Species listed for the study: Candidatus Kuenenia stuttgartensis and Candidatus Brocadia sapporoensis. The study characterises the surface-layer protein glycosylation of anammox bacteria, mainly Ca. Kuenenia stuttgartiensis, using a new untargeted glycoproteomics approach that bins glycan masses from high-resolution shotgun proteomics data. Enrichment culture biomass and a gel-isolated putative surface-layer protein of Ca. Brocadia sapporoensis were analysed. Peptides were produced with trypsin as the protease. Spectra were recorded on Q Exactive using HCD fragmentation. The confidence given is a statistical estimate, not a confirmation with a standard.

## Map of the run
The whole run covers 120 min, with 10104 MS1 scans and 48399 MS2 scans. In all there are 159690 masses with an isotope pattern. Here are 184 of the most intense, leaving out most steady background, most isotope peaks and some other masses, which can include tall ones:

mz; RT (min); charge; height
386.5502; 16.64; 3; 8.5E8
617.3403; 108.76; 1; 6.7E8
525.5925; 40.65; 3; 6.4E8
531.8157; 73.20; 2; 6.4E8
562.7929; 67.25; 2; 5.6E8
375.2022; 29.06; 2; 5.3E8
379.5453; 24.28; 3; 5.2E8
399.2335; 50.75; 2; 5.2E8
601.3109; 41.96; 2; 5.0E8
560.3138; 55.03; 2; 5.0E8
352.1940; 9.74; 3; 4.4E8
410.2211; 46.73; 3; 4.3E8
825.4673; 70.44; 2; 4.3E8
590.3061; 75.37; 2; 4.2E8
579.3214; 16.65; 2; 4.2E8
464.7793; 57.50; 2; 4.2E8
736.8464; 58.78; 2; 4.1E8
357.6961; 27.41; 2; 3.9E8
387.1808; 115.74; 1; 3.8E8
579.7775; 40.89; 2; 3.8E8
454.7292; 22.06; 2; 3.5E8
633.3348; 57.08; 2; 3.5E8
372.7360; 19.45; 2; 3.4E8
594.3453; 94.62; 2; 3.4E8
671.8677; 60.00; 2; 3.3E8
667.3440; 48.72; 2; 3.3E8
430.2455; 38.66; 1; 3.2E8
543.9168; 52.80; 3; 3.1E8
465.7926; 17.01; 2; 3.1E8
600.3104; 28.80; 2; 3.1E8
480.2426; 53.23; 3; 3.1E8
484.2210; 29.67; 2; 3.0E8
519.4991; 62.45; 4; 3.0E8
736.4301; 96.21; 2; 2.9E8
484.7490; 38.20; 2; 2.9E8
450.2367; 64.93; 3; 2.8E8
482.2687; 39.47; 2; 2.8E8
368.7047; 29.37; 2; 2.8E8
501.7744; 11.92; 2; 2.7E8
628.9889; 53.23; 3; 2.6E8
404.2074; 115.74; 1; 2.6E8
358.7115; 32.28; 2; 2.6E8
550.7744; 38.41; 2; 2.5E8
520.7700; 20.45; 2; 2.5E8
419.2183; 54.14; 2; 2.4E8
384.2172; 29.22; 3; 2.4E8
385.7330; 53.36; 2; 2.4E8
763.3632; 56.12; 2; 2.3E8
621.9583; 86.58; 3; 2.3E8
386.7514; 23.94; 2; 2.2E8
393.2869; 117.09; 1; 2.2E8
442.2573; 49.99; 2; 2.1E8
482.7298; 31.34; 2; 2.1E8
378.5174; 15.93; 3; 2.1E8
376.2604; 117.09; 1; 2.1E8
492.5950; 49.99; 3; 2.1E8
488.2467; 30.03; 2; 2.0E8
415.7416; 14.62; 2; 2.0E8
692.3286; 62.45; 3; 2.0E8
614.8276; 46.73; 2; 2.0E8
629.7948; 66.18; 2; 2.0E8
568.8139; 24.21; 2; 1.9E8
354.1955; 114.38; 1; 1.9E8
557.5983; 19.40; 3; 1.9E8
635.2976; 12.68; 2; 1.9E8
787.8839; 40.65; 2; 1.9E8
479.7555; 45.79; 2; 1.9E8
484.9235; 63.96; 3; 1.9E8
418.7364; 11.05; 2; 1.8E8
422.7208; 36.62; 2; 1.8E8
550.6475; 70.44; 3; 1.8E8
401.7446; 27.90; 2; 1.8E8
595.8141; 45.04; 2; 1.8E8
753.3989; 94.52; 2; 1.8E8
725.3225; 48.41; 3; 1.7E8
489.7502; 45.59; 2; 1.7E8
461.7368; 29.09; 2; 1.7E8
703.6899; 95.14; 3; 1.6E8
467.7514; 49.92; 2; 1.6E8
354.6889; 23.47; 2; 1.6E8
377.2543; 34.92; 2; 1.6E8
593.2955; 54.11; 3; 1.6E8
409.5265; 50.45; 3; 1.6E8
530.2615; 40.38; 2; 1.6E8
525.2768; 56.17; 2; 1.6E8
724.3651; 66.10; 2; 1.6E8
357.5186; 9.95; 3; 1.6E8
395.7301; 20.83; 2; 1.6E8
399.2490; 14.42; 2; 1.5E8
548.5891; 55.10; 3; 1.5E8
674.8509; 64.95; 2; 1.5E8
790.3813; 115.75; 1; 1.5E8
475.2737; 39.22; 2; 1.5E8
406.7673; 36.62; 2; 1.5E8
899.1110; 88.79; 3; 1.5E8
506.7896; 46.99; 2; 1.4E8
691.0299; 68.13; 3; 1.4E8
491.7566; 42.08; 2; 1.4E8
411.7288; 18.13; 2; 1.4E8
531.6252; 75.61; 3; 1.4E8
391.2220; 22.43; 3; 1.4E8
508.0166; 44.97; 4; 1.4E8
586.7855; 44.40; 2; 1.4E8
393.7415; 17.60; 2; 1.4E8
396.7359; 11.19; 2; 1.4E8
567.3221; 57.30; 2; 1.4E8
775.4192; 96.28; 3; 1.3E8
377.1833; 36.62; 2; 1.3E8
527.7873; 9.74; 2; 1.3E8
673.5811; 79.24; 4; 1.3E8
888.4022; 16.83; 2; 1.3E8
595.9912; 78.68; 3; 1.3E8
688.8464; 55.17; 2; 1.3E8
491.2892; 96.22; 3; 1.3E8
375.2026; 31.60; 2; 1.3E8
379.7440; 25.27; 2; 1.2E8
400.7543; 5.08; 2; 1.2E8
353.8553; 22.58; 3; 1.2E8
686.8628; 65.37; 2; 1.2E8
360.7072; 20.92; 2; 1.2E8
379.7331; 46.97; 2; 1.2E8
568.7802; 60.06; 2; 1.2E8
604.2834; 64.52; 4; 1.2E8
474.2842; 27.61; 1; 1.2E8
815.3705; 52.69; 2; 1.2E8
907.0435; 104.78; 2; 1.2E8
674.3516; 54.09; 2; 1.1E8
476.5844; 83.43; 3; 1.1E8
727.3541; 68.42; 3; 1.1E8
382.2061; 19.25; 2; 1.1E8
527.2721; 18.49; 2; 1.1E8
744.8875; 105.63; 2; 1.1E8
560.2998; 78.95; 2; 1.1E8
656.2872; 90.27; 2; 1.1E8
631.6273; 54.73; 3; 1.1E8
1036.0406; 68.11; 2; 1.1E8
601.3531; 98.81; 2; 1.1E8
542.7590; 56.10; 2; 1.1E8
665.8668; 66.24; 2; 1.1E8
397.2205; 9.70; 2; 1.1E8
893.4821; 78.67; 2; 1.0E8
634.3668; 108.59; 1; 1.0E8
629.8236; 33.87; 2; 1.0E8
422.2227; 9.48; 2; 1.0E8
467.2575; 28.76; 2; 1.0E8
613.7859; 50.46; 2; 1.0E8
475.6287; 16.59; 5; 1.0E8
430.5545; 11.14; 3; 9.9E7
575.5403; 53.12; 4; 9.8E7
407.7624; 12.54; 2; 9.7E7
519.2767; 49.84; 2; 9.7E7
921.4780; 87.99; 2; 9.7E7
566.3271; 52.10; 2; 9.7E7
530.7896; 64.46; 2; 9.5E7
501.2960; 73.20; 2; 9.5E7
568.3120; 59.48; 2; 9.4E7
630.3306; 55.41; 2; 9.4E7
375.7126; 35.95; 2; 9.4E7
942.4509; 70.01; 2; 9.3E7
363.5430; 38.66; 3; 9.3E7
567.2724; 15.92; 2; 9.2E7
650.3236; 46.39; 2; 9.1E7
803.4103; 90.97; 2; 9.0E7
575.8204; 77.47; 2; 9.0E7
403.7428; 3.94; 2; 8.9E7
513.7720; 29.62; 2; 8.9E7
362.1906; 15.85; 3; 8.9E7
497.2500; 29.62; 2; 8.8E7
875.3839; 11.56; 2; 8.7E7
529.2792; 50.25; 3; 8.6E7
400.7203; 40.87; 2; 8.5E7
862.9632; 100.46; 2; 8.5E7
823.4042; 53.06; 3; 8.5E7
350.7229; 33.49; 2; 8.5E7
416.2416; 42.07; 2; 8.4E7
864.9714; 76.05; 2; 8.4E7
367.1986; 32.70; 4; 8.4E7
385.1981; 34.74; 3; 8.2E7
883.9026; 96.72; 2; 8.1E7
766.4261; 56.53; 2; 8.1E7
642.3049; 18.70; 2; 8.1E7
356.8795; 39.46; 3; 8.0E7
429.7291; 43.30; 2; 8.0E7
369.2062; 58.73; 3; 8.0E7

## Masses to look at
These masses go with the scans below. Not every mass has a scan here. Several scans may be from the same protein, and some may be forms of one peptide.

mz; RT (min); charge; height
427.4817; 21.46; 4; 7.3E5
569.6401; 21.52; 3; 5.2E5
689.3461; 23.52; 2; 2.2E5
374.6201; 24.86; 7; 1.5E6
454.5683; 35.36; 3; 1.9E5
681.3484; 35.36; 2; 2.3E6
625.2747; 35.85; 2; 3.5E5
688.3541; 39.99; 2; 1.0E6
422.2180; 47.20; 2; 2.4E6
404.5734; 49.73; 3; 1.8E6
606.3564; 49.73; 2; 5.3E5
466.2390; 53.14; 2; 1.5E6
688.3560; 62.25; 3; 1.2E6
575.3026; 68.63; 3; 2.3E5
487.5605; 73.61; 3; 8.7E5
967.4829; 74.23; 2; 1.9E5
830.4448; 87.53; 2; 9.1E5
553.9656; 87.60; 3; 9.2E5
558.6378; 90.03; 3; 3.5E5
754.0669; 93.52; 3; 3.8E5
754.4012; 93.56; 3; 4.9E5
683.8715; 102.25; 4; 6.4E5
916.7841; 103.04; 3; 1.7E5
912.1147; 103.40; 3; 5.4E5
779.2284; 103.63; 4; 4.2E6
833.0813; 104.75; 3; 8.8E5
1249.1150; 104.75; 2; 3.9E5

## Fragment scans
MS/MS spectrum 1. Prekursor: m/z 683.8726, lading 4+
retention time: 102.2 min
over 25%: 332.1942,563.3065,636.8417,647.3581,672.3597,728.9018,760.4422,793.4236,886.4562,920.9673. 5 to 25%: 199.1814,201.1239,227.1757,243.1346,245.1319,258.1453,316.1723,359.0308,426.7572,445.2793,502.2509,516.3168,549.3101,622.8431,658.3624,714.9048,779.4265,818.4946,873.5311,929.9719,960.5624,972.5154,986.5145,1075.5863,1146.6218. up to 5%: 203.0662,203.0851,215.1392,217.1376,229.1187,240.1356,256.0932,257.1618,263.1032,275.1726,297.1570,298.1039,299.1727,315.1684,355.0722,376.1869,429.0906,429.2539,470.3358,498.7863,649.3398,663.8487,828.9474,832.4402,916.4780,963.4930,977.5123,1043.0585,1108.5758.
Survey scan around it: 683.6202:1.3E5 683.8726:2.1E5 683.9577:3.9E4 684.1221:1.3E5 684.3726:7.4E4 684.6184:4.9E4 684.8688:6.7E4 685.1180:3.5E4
Proposed peptide: RRPVTLEGSEFAIEADSIIMAIGQK at M+1 (99%)
Protein: Putative NAD(P) oxidoreductase, FAD-containing subunit (KsCSTR_46790, Q1PW50, Kuenenia stuttgartiensis)
Explained peaks: {"b12++": 672.3597, "b10++": 563.3065, "b11++": 636.8417, "y7+": 760.4422, "y3+": 332.1942, "b13++": 728.9018, "b14++": 793.4236, "b17-H2O++": 920.9673, "b16++": 886.4562, "y6+": 647.3581, "y5+": 516.3168, "y4+": 445.2793, "b17++": 929.9719, "int. LE": 243.1346, "int. IMA": 316.1723, "b18++": 986.5145, "y10+": 1075.5863, "y2-NH3+": 258.1453, "int. II-CO": 199.1814, "y8+": 873.5311, "y9+": 960.5624, "y11+": 1146.6218, "int. II": 227.1757, "int. IM": 245.1319, "b7++": 426.7572, "int. VT": 201.1239, "int. IM-CO": 217.1376, "int. TL": 215.1392, "y2+": 275.1726, "y3-NH3+": 315.1684, "b15++": 828.9474, "b19++": 1043.0585, "b12-NH3++": 663.8487, "b18-H2O++": 977.5123, "y2-H2O+": 257.1618, "int. MA": 203.0851, "b9++": 498.7863, "int. IGQ": 299.1727, "b20++": 1108.5758, "int. DS": 203.0662, "int. IIMA": 429.2539}

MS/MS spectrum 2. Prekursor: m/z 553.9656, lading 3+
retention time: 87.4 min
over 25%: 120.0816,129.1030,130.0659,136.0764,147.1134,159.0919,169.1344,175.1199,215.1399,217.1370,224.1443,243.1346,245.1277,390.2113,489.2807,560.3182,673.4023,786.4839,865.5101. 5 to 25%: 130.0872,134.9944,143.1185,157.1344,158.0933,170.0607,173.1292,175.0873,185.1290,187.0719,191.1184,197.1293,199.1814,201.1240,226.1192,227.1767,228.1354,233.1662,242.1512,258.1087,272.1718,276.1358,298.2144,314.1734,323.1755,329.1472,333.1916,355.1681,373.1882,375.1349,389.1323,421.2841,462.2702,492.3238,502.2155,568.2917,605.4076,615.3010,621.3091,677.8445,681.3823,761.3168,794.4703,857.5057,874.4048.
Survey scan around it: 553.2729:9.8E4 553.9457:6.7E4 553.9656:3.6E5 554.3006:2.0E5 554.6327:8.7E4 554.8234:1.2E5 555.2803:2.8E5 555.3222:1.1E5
Proposed peptide: IMQDSDAILLAVGASR (99%)
Protein: Putative NAD(P) oxidoreductase, FAD-containing subunit (KsCSTR_46790, Q1PW50, Kuenenia stuttgartiensis)
Explained peaks: {"y4+": 390.2113, "y6+": 560.3182, "y5+": 489.2807, "y7+": 673.4023, "y1+": 175.1199, "a2+": 217.1370, "y8+": 786.4839, "b7+": 761.3168, "b8+": 874.4048, "b3+": 373.1882, "y1-NH3+": 158.0933, "y3+": 333.1916, "int. DSDA": 389.1323, "int. AVG": 228.1354, "int. AIL": 298.2144, "int. MQD": 375.1349}

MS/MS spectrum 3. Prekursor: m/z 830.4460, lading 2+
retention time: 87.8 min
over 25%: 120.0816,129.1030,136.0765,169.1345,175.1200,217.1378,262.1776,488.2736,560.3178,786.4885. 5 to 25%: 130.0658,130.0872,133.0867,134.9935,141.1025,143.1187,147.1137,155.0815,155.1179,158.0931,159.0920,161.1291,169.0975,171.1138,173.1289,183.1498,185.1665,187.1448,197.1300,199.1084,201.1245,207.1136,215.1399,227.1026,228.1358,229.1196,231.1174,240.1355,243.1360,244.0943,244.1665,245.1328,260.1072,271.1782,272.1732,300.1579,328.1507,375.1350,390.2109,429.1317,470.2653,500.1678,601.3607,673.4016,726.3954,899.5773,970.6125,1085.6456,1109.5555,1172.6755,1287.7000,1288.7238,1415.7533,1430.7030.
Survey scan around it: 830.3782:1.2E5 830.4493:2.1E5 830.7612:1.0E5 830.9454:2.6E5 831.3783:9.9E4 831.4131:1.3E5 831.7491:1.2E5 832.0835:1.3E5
Same neutral mass as scan 2, in a different charge state and at about the same time. The peaks in common include scan 2's y1+, y4+, y6+, y7+ and y8+.
Proposed peptide: IMQDSDAILLAVGASR (99%)
Protein: Putative NAD(P) oxidoreductase, FAD-containing subunit (KsCSTR_46790, Q1PW50, Kuenenia stuttgartiensis)
Explained peaks: {"y1+": 175.1200, "y8+": 786.4885, "y6+": 560.3178, "a2+": 217.1378, "y7+": 673.4016, "y4+": 390.2109, "y9+": 899.5773, "y10+": 970.6125, "y13+": 1287.7000, "y12+": 1172.6755, "y11+": 1085.6456, "b2+": 245.1328, "int. MQD": 375.1350, "y14+": 1415.7533, "int. AVG": 228.1358, "y1-NH3+": 158.0931, "int. DAI": 300.1579}

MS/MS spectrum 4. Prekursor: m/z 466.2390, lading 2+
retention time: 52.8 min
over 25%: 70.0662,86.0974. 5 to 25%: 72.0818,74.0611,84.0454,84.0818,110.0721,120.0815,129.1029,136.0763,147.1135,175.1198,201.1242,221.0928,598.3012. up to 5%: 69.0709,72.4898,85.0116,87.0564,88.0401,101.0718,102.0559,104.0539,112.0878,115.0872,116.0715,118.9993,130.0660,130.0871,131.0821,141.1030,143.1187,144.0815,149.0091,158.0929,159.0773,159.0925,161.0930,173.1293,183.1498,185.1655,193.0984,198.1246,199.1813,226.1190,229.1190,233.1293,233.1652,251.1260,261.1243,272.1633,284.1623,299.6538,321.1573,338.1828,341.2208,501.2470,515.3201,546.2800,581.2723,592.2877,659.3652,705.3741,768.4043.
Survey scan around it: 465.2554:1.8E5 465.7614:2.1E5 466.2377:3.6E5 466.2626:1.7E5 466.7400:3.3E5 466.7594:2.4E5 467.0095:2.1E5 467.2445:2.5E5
Proposed peptide: YGIPYYR (99%)
Protein: Putative NAD(P) oxidoreductase, FAD-containing subunit (KsCSTR_46790, Q1PW50, Kuenenia stuttgartiensis)
Explained peaks: {"imm. L/I": 86.0974, "imm. P": 70.0662, "imm. Y": 136.0763, "y4+": 598.3012, "y1+": 175.1198, "b2+": 221.0928, "int. PY-CO": 233.1293, "y3+": 501.2470, "y4++": 299.6538, "int. PY": 261.1243, "y1-NH3+": 158.0929, "imm. R-NH3": 112.0878, "y2-NH3+": 321.1573, "y4-NH3+": 581.2723, "y2+": 338.1828, "y6+": 768.4043, "a2+": 193.0984}

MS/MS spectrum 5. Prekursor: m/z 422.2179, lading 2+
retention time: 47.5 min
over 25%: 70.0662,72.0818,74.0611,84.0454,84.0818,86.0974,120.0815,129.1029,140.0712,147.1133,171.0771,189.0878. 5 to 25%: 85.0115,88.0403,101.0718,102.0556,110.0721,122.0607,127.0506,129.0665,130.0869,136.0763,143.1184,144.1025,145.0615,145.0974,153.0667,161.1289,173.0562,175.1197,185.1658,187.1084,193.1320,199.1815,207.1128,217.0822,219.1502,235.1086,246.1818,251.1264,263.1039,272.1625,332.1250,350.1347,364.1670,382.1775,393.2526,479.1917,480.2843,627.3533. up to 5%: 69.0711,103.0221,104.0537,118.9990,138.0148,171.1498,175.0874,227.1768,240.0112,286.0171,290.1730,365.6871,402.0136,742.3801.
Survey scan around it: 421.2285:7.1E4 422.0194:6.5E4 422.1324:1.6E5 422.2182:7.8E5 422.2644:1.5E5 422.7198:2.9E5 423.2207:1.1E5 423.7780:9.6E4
Proposed peptide: TDFSFVK (99%)
Protein: Putative NAD(P) oxidoreductase, FAD-containing subunit (KsCSTR_46790, Q1PW50, Kuenenia stuttgartiensis)
Explained peaks: {"imm. F": 120.0815, "a1+": 74.0611, "imm. V": 72.0818, "y1-H2O+": 129.1029, "imm. K-NH3": 84.0818, "y1+": 147.1133, "a2+": 189.0878, "y1-NH3+": 130.0869, "b2+": 217.0822, "y2+": 246.1818, "int. FSF-H2O": 364.1670, "y5+": 627.3533, "y4+": 480.2843, "int. DFS-H2O": 332.1250, "y3+": 393.2526, "imm. D": 88.0403, "int. DFS": 350.1347, "int. FSF": 382.1775, "y6+": 742.3801}

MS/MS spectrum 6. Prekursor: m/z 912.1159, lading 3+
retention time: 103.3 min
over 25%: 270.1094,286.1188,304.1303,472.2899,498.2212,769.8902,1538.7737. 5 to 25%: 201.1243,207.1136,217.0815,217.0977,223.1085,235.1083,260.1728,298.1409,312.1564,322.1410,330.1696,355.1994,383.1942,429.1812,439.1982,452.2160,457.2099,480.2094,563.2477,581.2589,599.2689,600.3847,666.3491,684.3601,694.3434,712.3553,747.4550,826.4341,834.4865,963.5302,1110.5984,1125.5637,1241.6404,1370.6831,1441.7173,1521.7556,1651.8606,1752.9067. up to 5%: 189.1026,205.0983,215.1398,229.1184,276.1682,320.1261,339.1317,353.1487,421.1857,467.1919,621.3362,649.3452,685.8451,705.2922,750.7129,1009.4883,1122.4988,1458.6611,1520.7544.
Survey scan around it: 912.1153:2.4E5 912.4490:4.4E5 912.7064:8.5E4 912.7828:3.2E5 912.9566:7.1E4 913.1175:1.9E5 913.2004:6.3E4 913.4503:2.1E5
Proposed peptide: FSSYPGDLDTLPAEMFESFKPVTR (99%)
Protein: Putative NAD(P) oxidoreductase, FAD-containing subunit (KsCSTR_46790, Q1PW50, Kuenenia stuttgartiensis)
Explained peaks: {"y13+": 1538.7737, "b3-H2O+": 304.1303, "int. PGD": 270.1094, "y4+": 472.2899, "int. PGDLD": 498.2212, "y13++": 769.8902, "y7+": 834.4865, "b2-H2O+": 217.0977, "y9+": 1110.5984, "b2+": 235.1083, "int. PAE": 298.1409, "y8+": 963.5302, "y10+": 1241.6404, "a2+": 207.1136, "int. PGDL": 383.1942, "y5+": 600.3847, "y12-H2O++": 712.3553, "y6+": 747.4550, "b3+": 322.1410, "int. LDT-H2O": 312.1564, "int. PGDLDT": 599.2689, "y12+": 1441.7173, "y14+": 1651.8606, "y11+": 1370.6831, "int. LDT": 330.1696, "int. PAEM": 429.1812, "y14++": 826.4341, "int. DT": 217.0815, "y15+": 1752.9067, "y20++": 1125.5637, "int. VT": 201.1243, "y13-NH3+": 1521.7556, "int. DL": 229.1184, "y2+": 276.1682, "int. PAEMFE": 705.2922, "int. TL": 215.1398, "y13-H2O+": 1520.7544, "y11++": 685.8451, "b4-H2O+": 467.1919}

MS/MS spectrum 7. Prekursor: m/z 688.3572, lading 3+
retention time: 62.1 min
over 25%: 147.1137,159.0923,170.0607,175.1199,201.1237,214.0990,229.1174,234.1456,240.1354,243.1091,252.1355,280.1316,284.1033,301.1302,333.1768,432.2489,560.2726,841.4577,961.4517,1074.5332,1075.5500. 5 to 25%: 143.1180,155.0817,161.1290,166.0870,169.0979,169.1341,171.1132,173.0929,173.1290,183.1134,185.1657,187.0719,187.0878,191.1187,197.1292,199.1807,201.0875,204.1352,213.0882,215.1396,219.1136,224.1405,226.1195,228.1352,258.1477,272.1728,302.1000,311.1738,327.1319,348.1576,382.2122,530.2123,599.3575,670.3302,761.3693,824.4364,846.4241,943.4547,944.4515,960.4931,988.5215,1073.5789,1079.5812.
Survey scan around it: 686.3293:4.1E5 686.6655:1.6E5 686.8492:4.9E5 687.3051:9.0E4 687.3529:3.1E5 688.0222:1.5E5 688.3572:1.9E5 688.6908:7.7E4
Proposed peptide: KAAQSINQFLN(deam)GEEVVGEK at M+1 (85%)
Protein: Putative NAD(P) oxidoreductase, FAD-containing subunit (KsCSTR_46790, Q1PW50, Kuenenia stuttgartiensis)
Explained peaks: {"y9+": 961.4517, "y1+": 147.1137, "y10+": 1074.5332, "y3+": 333.1768, "b8+": 841.4577, "y4+": 432.2489, "b6+": 599.3575, "b4-H2O++": 191.1187, "b2-NH3+": 183.1134, "y8+": 846.4241, "b9+": 988.5215, "y2-H2O+": 258.1477, "int. N(deam)GE": 302.1000, "y9-H2O+ iso1": 944.4515, "b4-NH3+": 382.2122, "y9-H2O+": 943.4547, "b8-NH3+": 824.4364}

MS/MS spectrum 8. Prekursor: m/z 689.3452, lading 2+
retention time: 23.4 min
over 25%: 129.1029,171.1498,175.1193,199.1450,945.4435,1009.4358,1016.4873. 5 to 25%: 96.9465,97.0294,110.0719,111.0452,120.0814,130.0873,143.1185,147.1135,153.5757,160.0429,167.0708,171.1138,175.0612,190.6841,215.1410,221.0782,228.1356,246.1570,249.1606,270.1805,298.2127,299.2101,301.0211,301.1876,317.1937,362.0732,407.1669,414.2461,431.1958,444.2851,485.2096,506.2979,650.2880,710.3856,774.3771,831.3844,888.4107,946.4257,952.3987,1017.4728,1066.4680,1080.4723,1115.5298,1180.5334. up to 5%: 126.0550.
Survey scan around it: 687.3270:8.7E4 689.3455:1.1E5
Proposed peptide: VVVAGGGSTAM(ox)DAAR (99%)
Protein: Putative NAD(P) oxidoreductase, FAD-containing subunit (KsCSTR_46790, Q1PW50, Kuenenia stuttgartiensis)
Explained peaks: {"b2+": 199.1450, "a2+": 171.1498, "y11-CH4SO+": 945.4435, "y1+": 175.1193, "y11+": 1009.4358, "b3+": 298.2127, "y12+": 1080.4723, "int. VA-CO": 143.1185, "y3+": 317.1937, "int. VA": 171.1138, "y6+": 650.2880, "y8-CH4SO+": 774.3771, "int. VAG": 228.1356, "int. VVA": 270.1805, "b9-H2O+": 710.3856, "y2+": 246.1570}

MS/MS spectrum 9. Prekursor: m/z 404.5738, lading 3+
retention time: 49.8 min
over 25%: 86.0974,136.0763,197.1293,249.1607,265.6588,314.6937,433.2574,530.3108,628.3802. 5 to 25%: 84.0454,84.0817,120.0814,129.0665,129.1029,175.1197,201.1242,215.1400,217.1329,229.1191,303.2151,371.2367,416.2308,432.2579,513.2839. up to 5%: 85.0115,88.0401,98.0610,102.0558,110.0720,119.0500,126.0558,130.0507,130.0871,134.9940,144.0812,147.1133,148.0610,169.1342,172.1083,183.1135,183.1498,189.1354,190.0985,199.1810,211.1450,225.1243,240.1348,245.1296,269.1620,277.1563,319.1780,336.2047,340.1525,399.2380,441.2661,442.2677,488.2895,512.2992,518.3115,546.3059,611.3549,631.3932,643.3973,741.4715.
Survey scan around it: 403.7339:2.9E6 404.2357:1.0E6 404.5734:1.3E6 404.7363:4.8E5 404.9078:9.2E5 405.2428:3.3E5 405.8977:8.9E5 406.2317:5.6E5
Proposed peptide: EIDLLPVEKR (99%)
Protein: Putative NAD(P) oxidoreductase, FAD-containing subunit (KsCSTR_46790, Q1PW50, Kuenenia stuttgartiensis)
Explained peaks: {"imm. L/I": 86.0974, "y5+": 628.3802, "y5++": 314.6937, "y1+": 175.1197, "imm. E-H2O": 84.0454, "a2+": 215.1400, "imm. K-NH3": 84.0817, "y2+": 303.2151, "y6++": 371.2367, "y3+": 432.2579, "a1+": 102.0558, "b2-H2O+": 225.1243, "y6+": 741.4715, "imm. D": 88.0401, "y5-NH3+": 611.3549, "b3-H2O+": 340.1525}

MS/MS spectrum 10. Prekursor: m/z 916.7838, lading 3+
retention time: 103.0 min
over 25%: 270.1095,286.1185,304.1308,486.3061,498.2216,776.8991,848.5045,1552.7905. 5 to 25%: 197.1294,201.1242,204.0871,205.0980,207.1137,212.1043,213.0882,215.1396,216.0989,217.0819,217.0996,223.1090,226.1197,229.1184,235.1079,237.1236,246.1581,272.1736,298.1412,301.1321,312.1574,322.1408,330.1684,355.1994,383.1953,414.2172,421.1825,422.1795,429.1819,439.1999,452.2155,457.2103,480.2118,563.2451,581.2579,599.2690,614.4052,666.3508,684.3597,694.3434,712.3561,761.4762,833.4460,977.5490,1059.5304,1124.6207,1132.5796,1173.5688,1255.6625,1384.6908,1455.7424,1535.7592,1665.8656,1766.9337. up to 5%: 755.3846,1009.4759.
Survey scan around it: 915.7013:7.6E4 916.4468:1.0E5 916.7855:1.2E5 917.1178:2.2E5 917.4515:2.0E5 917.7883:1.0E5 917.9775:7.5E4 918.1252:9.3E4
Relative to scan 6, the neutral mass is about 14.00 Da heavier. Recurring here: scan 6's b2+ and b3+. Shifted by that mass: that scan's y4+ to 486.3061, y6+ to 761.4762, y7+ to 848.5045, y8+ to 977.5490, y9+ to 1124.6207.
Proposed peptide: FSSYPGDLDTLPAEMFESFKPVTR(me) (85%)
Protein: Putative NAD(P) oxidoreductase, FAD-containing subunit (KsCSTR_46790, Q1PW50, Kuenenia stuttgartiensis)
Explained peaks: {"y13+": 1552.7905, "b3-H2O+": 304.1308, "int. PGD": 270.1095, "y4+": 486.3061, "int. PGDLD": 498.2216, "y13++": 776.8991, "y7+": 848.5045, "b2-H2O+": 217.0996, "y9+": 1124.6207, "int. PAE": 298.1412, "int. PGDL": 383.1953, "y8+": 977.5490, "b2+": 235.1079, "a2+": 207.1137, "y10+": 1255.6625, "y5+": 614.4052, "int. PGDLDT": 599.2690, "int. DL": 229.1184, "y2-H2O+": 272.1736, "b3+": 322.1408, "int. VT": 201.1242, "int. LDT-H2O": 312.1574, "y6+": 761.4762, "int. PAEM": 429.1819, "int. TL": 215.1396, "int. LDT": 330.1684, "y14+": 1665.8656, "y11+": 1384.6908, "int. DT": 217.0819, "y12+": 1455.7424, "y13-NH3+": 1535.7592, "y14++": 833.4460, "int. PV": 197.1294, "y15+": 1766.9337, "y20++": 1132.5796}

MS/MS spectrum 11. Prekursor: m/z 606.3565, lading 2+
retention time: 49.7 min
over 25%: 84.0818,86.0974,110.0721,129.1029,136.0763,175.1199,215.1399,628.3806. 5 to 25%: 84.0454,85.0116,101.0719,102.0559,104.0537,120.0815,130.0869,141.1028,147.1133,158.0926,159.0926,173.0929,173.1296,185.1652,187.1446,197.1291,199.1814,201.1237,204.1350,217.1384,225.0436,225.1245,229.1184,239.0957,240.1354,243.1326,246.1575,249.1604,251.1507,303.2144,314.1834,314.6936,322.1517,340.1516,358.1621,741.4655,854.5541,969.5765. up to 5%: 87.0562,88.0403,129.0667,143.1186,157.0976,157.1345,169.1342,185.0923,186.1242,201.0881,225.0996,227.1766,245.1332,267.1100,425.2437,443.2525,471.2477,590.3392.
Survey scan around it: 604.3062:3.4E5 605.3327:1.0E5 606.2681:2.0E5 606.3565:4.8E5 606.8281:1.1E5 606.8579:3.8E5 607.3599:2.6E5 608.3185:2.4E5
Same neutral mass as scan 9, in a different charge state and at about the same time. Recurring here: scan 9's y1+, y2+, y5+, y5++ and y6+.
Proposed peptide: EIDLLPVEKR (99%)
Protein: Putative NAD(P) oxidoreductase, FAD-containing subunit (KsCSTR_46790, Q1PW50, Kuenenia stuttgartiensis)
Explained peaks: {"imm. L/I": 86.0974, "y5+": 628.3806, "a2+": 215.1399, "imm. K-NH3": 84.0818, "y1+": 175.1199, "imm. E-H2O": 84.0454, "a1+": 102.0559, "b3-H2O+": 340.1516, "int. PV": 197.1291, "b3+": 358.1621, "y2+": 303.2144, "y6+": 741.4655, "int. ID-CO": 201.1237, "y8+": 969.5765, "b2-H2O+": 225.1245, "int. ID": 229.1184, "y1-NH3+": 158.0926, "y5++": 314.6936, "y7+": 854.5541, "b2+": 243.1326, "int. LL-CO": 199.1814, "int. PV-CO": 169.1342, "b4+": 471.2477, "imm. D": 88.0403, "int. LL": 227.1766, "a4+": 443.2525}

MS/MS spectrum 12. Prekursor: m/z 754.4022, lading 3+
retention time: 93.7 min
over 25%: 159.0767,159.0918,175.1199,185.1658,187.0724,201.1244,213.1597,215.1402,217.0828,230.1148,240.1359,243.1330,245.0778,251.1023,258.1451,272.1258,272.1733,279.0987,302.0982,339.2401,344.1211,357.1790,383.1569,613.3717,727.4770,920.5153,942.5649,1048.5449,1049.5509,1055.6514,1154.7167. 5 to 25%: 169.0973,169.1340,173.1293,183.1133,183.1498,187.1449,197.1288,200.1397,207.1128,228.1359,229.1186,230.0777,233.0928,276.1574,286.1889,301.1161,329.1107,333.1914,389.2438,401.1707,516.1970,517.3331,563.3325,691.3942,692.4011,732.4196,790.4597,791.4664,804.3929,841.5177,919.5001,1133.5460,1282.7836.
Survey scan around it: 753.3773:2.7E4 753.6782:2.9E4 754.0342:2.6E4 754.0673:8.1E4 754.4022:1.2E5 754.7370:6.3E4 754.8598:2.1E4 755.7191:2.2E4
Proposed peptide: DAYDEGVDIQVLTNPIKIEK at M+1 (99%)
Protein: Putative NAD(P) oxidoreductase, FAD-containing subunit (KsCSTR_46790, Q1PW50, Kuenenia stuttgartiensis)
Explained peaks: {"a2+": 159.0767, "b2+": 187.0724, "y9+": 1055.6514, "y6+": 727.4770, "y10+": 1154.7167, "y8+": 942.5649, "int. DEG": 302.0982, "int. GVD": 272.1258, "b19-H2O++": 1048.5449, "int. DIQ": 357.1790, "int. PIK": 339.2401, "y2-H2O+": 258.1451, "y11+": 1282.7836, "y3+": 389.2438, "y4+": 517.3331, "int. DEGV": 401.1707, "y7+": 841.5177, "y2+": 276.1574}

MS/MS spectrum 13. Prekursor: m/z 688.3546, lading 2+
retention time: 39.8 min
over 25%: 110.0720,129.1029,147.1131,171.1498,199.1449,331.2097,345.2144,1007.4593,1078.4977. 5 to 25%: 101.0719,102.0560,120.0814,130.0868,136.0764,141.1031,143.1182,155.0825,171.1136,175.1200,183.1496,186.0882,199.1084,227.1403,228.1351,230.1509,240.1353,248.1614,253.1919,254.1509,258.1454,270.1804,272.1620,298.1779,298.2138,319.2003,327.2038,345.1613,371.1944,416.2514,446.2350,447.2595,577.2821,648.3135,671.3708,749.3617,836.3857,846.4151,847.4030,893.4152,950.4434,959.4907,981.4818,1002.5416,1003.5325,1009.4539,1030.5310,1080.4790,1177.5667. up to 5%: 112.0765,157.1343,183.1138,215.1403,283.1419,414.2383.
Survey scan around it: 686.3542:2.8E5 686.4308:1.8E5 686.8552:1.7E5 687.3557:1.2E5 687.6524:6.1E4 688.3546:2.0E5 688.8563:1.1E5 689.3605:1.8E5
Proposed peptide: VVVAGGGSTAMD(me)AAR (30%) or VVVAGGGSTAMDAAR(me) (25%)
Protein: Putative NAD(P) oxidoreductase, FAD-containing subunit (KsCSTR_46790, Q1PW50, Kuenenia stuttgartiensis), if the peptide is right
Explained peaks (top candidate): {"b2+": 199.1449, "a2+": 171.1498, "y11+": 1007.4593, "y12+": 1078.4977, "b3+": 298.2138, "int. VA": 171.1136, "y13+": 1177.5667, "y10+": 950.4434, "int. VA-CO": 143.1182, "y1+": 175.1200, "int. VAG": 228.1351, "int. VVAG": 327.2038, "y7+": 749.3617, "y9+": 893.4152, "y6+": 648.3135, "y5+": 577.2821, "int. VVA": 270.1804, "y8+": 836.3857, "int. AGG": 186.0882, "y4+": 446.2350}

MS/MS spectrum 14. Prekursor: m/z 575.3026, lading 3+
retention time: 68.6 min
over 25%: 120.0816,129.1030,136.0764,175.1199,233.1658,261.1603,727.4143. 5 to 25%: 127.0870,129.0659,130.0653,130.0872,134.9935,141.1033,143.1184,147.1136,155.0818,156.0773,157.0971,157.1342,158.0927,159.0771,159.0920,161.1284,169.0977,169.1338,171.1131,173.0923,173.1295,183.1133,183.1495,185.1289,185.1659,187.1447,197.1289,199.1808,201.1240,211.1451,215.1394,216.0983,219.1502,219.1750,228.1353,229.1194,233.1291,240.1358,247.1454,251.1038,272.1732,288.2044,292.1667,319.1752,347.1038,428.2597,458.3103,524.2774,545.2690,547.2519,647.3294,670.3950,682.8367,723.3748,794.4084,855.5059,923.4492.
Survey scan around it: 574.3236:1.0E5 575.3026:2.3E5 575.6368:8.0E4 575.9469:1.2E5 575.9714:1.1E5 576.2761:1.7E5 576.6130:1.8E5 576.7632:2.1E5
Proposed peptide: IFVAGDCYKGPDLAVR (90%)
Protein: Putative NAD(P) oxidoreductase, FAD-containing subunit (KsCSTR_46790, Q1PW50, Kuenenia stuttgartiensis)
Explained peaks: {"imm. F": 120.0816, "imm. Y": 136.0764, "a2+": 233.1658, "y7+": 727.4143, "y1+": 175.1199, "b2+": 261.1603, "int. DL-CO": 201.1240, "y4+": 458.3103, "y8+": 855.5059, "y13++": 682.8367, "int. VA-CO": 143.1184, "int. LA-CO": 157.1342, "int. VA": 171.1131, "int. FV-CO": 219.1502, "y6+": 670.3950, "int. GP": 155.0818, "int. LA": 185.1289, "int. DL": 229.1194, "y1-NH3+": 158.0927, "y14-H2O++": 723.3748, "int. AG": 129.0659, "int. YK": 292.1667, "int. VAG": 228.1353, "int. FV": 247.1454, "int. AGDC": 347.1038, "y8++": 428.2597, "int. GP-CO": 127.0870}

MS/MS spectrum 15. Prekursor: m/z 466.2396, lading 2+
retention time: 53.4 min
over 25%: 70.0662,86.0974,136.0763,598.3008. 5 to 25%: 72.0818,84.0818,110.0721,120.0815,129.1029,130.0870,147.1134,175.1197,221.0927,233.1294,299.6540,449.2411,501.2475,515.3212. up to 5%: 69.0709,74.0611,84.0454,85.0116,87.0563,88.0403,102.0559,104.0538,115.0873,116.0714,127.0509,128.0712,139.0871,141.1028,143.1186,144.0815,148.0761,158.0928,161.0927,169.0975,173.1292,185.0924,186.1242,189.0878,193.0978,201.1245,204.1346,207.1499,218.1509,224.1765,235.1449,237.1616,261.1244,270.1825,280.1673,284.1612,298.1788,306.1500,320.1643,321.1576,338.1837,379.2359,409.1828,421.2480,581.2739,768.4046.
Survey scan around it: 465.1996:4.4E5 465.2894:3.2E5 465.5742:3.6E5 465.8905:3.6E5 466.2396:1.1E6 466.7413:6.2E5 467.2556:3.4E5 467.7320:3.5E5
Same precursor as scan 4. Recurring here: scan 4's b2+, y1+, y2+, y3+, y4+, y4++ and y6+.
Proposed peptide: YGIPYYR (99%)
Protein: Putative NAD(P) oxidoreductase, FAD-containing subunit (KsCSTR_46790, Q1PW50, Kuenenia stuttgartiensis)
Explained peaks: {"imm. L/I": 86.0974, "imm. Y": 136.0763, "y4+": 598.3008, "imm. P": 70.0662, "y1+": 175.1197, "b2+": 221.0927, "y4++": 299.6540, "int. PY-CO": 233.1294, "y3+": 501.2475, "int. PY": 261.1244, "y2-NH3+": 321.1576, "y4-NH3+": 581.2739, "a2+": 193.0978, "y6+": 768.4046, "y2+": 338.1837, "y1-NH3+": 158.0928}

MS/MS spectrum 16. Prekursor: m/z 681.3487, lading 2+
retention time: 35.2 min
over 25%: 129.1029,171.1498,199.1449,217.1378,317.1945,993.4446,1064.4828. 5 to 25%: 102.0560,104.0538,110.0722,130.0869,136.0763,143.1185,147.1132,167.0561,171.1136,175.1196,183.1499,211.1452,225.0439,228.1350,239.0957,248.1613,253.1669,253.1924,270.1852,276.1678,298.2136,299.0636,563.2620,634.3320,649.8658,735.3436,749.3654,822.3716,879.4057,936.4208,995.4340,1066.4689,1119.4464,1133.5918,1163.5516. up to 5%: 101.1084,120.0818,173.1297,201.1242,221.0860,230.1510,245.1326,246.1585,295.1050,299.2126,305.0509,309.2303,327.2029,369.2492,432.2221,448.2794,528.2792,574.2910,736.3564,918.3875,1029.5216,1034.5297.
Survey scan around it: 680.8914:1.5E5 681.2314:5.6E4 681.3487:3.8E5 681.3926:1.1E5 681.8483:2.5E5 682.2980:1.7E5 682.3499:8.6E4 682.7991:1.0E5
Compared with scan 8, this peptide measures about 15.99 Da lighter. The peaks in common include that scan's b2+, b3+, y1+, y2+ and y3+. Shifted by that mass: that scan's y11+ to 993.4446, y12+ to 1064.4828.
Proposed peptide: VVVAGGGSTAMDAAR (99%)
Protein: Putative NAD(P) oxidoreductase, FAD-containing subunit (KsCSTR_46790, Q1PW50, Kuenenia stuttgartiensis)
Explained peaks: {"b2+": 199.1449, "a2+": 171.1498, "y11+": 993.4446, "y12+": 1064.4828, "y3+": 317.1945, "b3+": 298.2136, "y1+": 175.1196, "y13+": 1163.5516, "int. VA-CO": 143.1185, "y10+": 936.4208, "int. VA": 171.1136, "y9+": 879.4057, "imm. M": 104.0538, "y5+": 563.2620, "int. VAG": 228.1350, "y7+": 735.3436, "y4+": 432.2221, "int. VVAG": 327.2029, "y2+": 246.1585, "b4+": 369.2492}

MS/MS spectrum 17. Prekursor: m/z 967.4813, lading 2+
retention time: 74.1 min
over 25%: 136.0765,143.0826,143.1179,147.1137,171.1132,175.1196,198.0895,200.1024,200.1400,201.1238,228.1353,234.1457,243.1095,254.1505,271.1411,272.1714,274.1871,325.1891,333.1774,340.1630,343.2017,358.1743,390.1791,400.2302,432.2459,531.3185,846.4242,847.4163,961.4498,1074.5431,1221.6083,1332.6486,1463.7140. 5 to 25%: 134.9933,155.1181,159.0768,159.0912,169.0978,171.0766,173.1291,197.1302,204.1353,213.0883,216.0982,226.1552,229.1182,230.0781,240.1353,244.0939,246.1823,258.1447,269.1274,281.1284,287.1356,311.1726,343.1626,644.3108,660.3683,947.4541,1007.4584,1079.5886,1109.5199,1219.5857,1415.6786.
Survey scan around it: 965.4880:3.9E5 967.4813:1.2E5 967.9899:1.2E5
Proposed peptide: AAQSINQFLN(deam)GEEVVGEK (98%)
Protein: Putative NAD(P) oxidoreductase, FAD-containing subunit (KsCSTR_46790, Q1PW50, Kuenenia stuttgartiensis)
Explained peaks: {"b4-H2O+": 340.1630, "y9+": 961.4498, "y4+": 432.2459, "y3+": 333.1774, "y8+": 846.4242, "y1+": 147.1137, "y10+": 1074.5431, "b4+": 358.1743, "b3+": 271.1411, "y5+": 531.3185, "y13+": 1463.7140, "y11+": 1221.6083, "b2+": 143.0826, "y12-NH3+": 1332.6486, "int. NQF": 390.1791, "y6+": 660.3683, "int. AQS-H2O": 269.1274, "int. AQS": 287.1356, "y2-H2O+": 258.1447}

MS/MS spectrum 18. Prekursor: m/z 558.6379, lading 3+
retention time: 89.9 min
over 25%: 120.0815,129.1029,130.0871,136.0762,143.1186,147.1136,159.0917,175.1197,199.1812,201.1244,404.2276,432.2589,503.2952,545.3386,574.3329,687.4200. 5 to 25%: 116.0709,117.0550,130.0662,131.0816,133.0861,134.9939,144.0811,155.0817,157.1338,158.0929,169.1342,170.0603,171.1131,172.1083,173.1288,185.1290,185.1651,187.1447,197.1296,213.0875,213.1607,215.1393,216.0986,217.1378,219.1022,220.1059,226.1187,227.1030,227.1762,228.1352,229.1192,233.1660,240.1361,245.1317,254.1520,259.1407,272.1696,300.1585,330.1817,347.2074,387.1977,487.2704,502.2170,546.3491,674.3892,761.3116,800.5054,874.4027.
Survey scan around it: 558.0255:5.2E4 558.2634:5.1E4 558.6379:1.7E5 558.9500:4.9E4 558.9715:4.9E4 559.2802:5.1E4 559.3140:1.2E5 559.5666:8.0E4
Against scan 3, the neutral mass is about 14.01 Da heavier. Shared peaks include scan 3's b2+. Shifted by that mass: that scan's y4+ to 404.2276, y6+ to 574.3329, y7+ to 687.4200, y8+ to 800.5054.
Proposed peptide: IMQDSDAILLAVGASR(me) (50%)
Protein: Putative NAD(P) oxidoreductase, FAD-containing subunit (KsCSTR_46790, Q1PW50, Kuenenia stuttgartiensis), if the peptide is right
Explained peaks: {"y4+": 404.2276, "y6+": 574.3329, "y5+": 503.2952, "y7+": 687.4200, "y2-NH3+": 259.1407, "b8+": 874.4027, "b7+": 761.3116, "a2+": 217.1378, "y8+": 800.5054, "y4-NH3+": 387.1977, "int. DAI": 300.1585, "y3+": 347.2074, "int. GAS": 216.0986, "b2+": 245.1317, "int. AVG": 228.1352, "y1-NH3+": 172.1083, "y3-NH3+": 330.1817}

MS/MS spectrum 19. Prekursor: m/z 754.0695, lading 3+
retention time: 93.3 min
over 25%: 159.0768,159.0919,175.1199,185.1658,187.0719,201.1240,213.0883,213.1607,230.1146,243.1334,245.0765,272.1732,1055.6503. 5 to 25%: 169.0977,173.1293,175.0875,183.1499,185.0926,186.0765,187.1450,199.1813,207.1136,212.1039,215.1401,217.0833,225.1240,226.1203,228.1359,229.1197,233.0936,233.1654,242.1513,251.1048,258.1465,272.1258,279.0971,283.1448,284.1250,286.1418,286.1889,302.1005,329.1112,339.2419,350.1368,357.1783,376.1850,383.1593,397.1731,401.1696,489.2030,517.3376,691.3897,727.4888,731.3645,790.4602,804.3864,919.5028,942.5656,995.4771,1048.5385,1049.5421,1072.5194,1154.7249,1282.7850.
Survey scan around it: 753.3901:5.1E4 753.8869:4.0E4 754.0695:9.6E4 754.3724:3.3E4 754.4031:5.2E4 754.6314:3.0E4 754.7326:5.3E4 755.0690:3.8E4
Proposed peptide: DAYDEGVDIQVLTNPIKIEK (90%)
Protein: Putative NAD(P) oxidoreductase, FAD-containing subunit (KsCSTR_46790, Q1PW50, Kuenenia stuttgartiensis)
Explained peaks: {"a2+": 159.0768, "y9+": 1055.6503, "b2+": 187.0719, "y10+": 1154.7249, "y8+": 942.5656, "y11+": 1282.7850, "y4+": 517.3376, "b3+": 350.1368, "y2-H2O+": 258.1465, "b19-H2O++": 1048.5385}

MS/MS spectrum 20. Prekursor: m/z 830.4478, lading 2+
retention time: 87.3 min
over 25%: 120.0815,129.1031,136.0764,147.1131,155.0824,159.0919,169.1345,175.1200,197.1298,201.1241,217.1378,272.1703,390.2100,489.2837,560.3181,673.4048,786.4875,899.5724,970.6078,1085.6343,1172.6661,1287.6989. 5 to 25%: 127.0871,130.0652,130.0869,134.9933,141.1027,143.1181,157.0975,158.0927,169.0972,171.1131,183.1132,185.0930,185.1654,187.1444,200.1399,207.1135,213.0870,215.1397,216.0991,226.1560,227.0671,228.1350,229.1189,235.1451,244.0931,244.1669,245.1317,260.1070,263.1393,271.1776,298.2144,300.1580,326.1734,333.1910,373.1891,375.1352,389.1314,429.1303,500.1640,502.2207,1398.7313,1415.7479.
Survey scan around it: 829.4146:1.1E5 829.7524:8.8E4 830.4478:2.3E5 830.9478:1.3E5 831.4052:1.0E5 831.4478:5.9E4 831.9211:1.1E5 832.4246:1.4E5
The same precursor as scan 3 and at about the same time. The peaks in common include that scan's y7+, y8+, y9+, y10+, y11+, y12+, y13+ and y14+.
Proposed peptide: IMQDSDAILLAVGASR (99%)
Protein: Putative NAD(P) oxidoreductase, FAD-containing subunit (KsCSTR_46790, Q1PW50, Kuenenia stuttgartiensis)
Explained peaks: {"int. VG-CO": 129.1031, "y8+": 786.4875, "y1+": 175.1200, "a2+": 217.1378, "y7+": 673.4048, "y6+": 560.3181, "y13+": 1287.6989, "y10+": 970.6078, "y9+": 899.5724, "y4+": 390.2100, "y12+": 1172.6661, "y5+": 489.2837, "y11+": 1085.6343, "b2+": 245.1317, "int. QD": 244.0931, "int. MQ": 260.1070, "y14+": 1415.7479, "int. AV-CO": 143.1181, "y1-NH3+": 158.0927, "int. AIL": 298.2144, "y3+": 333.1910, "int. MQD": 375.1352, "int. AV": 171.1131, "b14+": 1398.7313, "int. DAI": 300.1580, "int. GAS": 216.0991, "int. AVG": 228.1350, "int. VG": 157.0975, "b3+": 373.1891, "int. DSDA": 389.1314}

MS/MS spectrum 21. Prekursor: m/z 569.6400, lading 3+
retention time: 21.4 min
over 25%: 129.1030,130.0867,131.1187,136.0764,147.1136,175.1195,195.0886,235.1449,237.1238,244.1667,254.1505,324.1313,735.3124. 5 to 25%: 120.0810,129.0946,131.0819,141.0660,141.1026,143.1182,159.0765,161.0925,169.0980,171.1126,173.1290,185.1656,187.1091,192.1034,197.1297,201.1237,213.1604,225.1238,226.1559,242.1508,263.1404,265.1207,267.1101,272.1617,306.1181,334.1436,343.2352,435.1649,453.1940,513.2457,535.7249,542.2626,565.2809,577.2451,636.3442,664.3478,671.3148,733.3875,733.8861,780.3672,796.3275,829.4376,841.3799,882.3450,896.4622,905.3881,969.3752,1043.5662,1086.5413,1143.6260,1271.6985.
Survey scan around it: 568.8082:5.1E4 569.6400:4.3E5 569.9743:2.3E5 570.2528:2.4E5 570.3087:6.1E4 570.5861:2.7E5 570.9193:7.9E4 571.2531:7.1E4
Proposed peptide: LQGHEVTIYERHPK (99%)
Protein: Putative NAD(P) oxidoreductase, FAD-containing subunit (KsCSTR_46790, Q1PW50, Kuenenia stuttgartiensis)
Explained peaks: {"y1-H2O+": 129.1030, "imm. Y": 136.0764, "y2+": 244.1667, "y1+": 147.1136, "y1-NH3+": 130.0867, "int. GHE": 324.1313, "y6+": 829.4376, "y8+": 1043.5662, "y2-H2O+": 226.1559, "y12++ iso1": 733.8861, "y12++": 733.3875, "b2-NH3+": 225.1238, "b2+": 242.1508, "b5+": 565.2809, "y10+": 1271.6985, "y10++": 636.3442, "b6+": 664.3478}

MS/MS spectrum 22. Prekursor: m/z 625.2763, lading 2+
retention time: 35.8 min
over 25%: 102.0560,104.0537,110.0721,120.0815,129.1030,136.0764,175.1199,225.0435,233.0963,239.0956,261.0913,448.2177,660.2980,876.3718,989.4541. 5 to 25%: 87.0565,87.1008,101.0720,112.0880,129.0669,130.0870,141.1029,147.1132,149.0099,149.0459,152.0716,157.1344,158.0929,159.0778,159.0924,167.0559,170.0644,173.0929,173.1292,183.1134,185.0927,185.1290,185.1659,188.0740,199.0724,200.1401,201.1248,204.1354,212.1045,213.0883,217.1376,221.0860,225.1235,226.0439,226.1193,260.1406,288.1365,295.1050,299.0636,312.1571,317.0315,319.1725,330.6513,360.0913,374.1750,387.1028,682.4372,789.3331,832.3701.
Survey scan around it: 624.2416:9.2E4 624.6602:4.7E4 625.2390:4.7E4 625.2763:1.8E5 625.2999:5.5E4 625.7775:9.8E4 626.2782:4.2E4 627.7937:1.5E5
Proposed peptide: MELSEPDESGR (99%)
Protein: Putative NAD(P) oxidoreductase, FAD-containing subunit (KsCSTR_46790, Q1PW50, Kuenenia stuttgartiensis)
Explained peaks: {"y6+": 660.2980, "b2+": 261.0913, "a2+": 233.0963, "y8+": 876.3718, "imm. M": 104.0537, "y1+": 175.1199, "y4+": 448.2177, "y9+": 989.4541, "imm. E": 102.0560, "y3+": 319.1725, "y7+": 789.3331, "y1-NH3+": 158.0929, "y6++": 330.6513, "b3+": 374.1750, "imm. R-NH3": 112.0880}

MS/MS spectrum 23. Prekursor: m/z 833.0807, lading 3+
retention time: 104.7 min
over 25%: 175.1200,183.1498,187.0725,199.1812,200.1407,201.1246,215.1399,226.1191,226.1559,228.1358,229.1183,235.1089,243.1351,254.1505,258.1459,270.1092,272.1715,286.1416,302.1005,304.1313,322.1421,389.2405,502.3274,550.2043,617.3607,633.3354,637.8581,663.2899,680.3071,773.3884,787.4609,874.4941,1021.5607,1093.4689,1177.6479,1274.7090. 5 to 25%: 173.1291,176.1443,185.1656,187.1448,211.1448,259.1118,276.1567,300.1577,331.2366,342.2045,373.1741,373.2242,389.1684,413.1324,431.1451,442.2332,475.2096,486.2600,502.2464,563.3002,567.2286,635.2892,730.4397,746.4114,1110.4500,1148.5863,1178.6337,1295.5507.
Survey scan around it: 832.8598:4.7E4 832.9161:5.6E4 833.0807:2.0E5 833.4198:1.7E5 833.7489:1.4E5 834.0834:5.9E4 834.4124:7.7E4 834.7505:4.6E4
Proposed peptide: ASYMNIEGEDLPGVFSGIDLLEK (99%)
Protein: Putative NAD(P) oxidoreductase, FAD-containing subunit (KsCSTR_46790, Q1PW50, Kuenenia stuttgartiensis)
Explained peaks: {"y9+": 1021.5607, "y8+": 874.4941, "int. PGV": 254.1505, "y12+": 1274.7090, "y7+": 787.4609, "b3-H2O+": 304.1313, "y2-H2O+": 258.1459, "y4+": 502.3274, "b6+": 680.3071, "y3+": 389.2405, "y11+": 1177.6479, "y12++": 637.8581, "y5+": 617.3607, "int. GID": 286.1416, "int. GED": 302.1005, "b6-NH3+": 663.2899, "b3+": 322.1421, "b5-NH3+": 550.2043, "y2+": 276.1567, "int. SGID": 373.1741, "int. IDL": 342.2045, "b5+": 567.2286, "y6+": 730.4397, "int. IEG": 300.1577, "int. EGED": 431.1451, "b10+": 1110.4500}

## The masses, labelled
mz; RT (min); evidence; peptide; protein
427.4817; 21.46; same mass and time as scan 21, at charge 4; LQGHEVTIYERHPK; Putative NAD(P) oxidoreductase, FAD-containing subunit (Q1PW50)
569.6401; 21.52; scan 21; LQGHEVTIYERHPK; Putative NAD(P) oxidoreductase, FAD-containing subunit (Q1PW50)
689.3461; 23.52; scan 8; VVVAGGGSTAM(ox)DAAR; Putative NAD(P) oxidoreductase, FAD-containing subunit (Q1PW50)
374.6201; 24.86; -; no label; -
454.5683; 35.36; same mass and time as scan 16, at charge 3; VVVAGGGSTAMDAAR; Putative NAD(P) oxidoreductase, FAD-containing subunit (Q1PW50)
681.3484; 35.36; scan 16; VVVAGGGSTAMDAAR; Putative NAD(P) oxidoreductase, FAD-containing subunit (Q1PW50)
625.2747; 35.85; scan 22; MELSEPDESGR; Putative NAD(P) oxidoreductase, FAD-containing subunit (Q1PW50)
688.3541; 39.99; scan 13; VVVAGGGSTAMD(me)AAR (only a guess); Putative NAD(P) oxidoreductase, FAD-containing subunit (Q1PW50), if the peptide is right
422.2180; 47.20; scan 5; TDFSFVK; Putative NAD(P) oxidoreductase, FAD-containing subunit (Q1PW50)
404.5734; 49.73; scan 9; EIDLLPVEKR; Putative NAD(P) oxidoreductase, FAD-containing subunit (Q1PW50)
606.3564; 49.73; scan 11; EIDLLPVEKR; Putative NAD(P) oxidoreductase, FAD-containing subunit (Q1PW50)
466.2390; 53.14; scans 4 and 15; YGIPYYR; Putative NAD(P) oxidoreductase, FAD-containing subunit (Q1PW50)
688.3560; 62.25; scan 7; KAAQSINQFLN(deam)GEEVVGEK at M+1; Putative NAD(P) oxidoreductase, FAD-containing subunit (Q1PW50)
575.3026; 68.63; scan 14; IFVAGDCYKGPDLAVR; Putative NAD(P) oxidoreductase, FAD-containing subunit (Q1PW50)
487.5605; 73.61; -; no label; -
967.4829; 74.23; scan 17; AAQSINQFLN(deam)GEEVVGEK; Putative NAD(P) oxidoreductase, FAD-containing subunit (Q1PW50)
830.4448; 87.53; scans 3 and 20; IMQDSDAILLAVGASR; Putative NAD(P) oxidoreductase, FAD-containing subunit (Q1PW50)
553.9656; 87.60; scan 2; IMQDSDAILLAVGASR; Putative NAD(P) oxidoreductase, FAD-containing subunit (Q1PW50)
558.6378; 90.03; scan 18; IMQDSDAILLAVGASR(me) (uncertain); Putative NAD(P) oxidoreductase, FAD-containing subunit (Q1PW50), if the peptide is right
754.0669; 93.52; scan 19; DAYDEGVDIQVLTNPIKIEK; Putative NAD(P) oxidoreductase, FAD-containing subunit (Q1PW50)
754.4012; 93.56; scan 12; DAYDEGVDIQVLTNPIKIEK at M+1; Putative NAD(P) oxidoreductase, FAD-containing subunit (Q1PW50)
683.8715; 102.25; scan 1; RRPVTLEGSEFAIEADSIIMAIGQK at M+1; Putative NAD(P) oxidoreductase, FAD-containing subunit (Q1PW50)
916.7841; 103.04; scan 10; FSSYPGDLDTLPAEMFESFKPVTR(me); Putative NAD(P) oxidoreductase, FAD-containing subunit (Q1PW50)
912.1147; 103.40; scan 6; FSSYPGDLDTLPAEMFESFKPVTR; Putative NAD(P) oxidoreductase, FAD-containing subunit (Q1PW50)
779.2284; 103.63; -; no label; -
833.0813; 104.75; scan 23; ASYMNIEGEDLPGVFSGIDLLEK; Putative NAD(P) oxidoreductase, FAD-containing subunit (Q1PW50)
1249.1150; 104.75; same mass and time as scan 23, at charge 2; ASYMNIEGEDLPGVFSGIDLLEK; Putative NAD(P) oxidoreductase, FAD-containing subunit (Q1PW50)

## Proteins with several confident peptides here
- Scans 1, 2, 3, 4, 5, 6, 7, 8, 9, 10, 11, 12, 14, 15, 16, 17, 19, 20, 21, 22 and 23: 14 peptides of Putative NAD(P) oxidoreductase, FAD-containing subunit (KsCSTR_46790, Q1PW50, Kuenenia stuttgartiensis). These scans cover residues 218-231, 238-244, 280-318, 331-345, 374-393, 405-447, 472-487, 494-512, 515-538 and 540-549 of its 693 residues. Scans 13 and 18 may belong here too.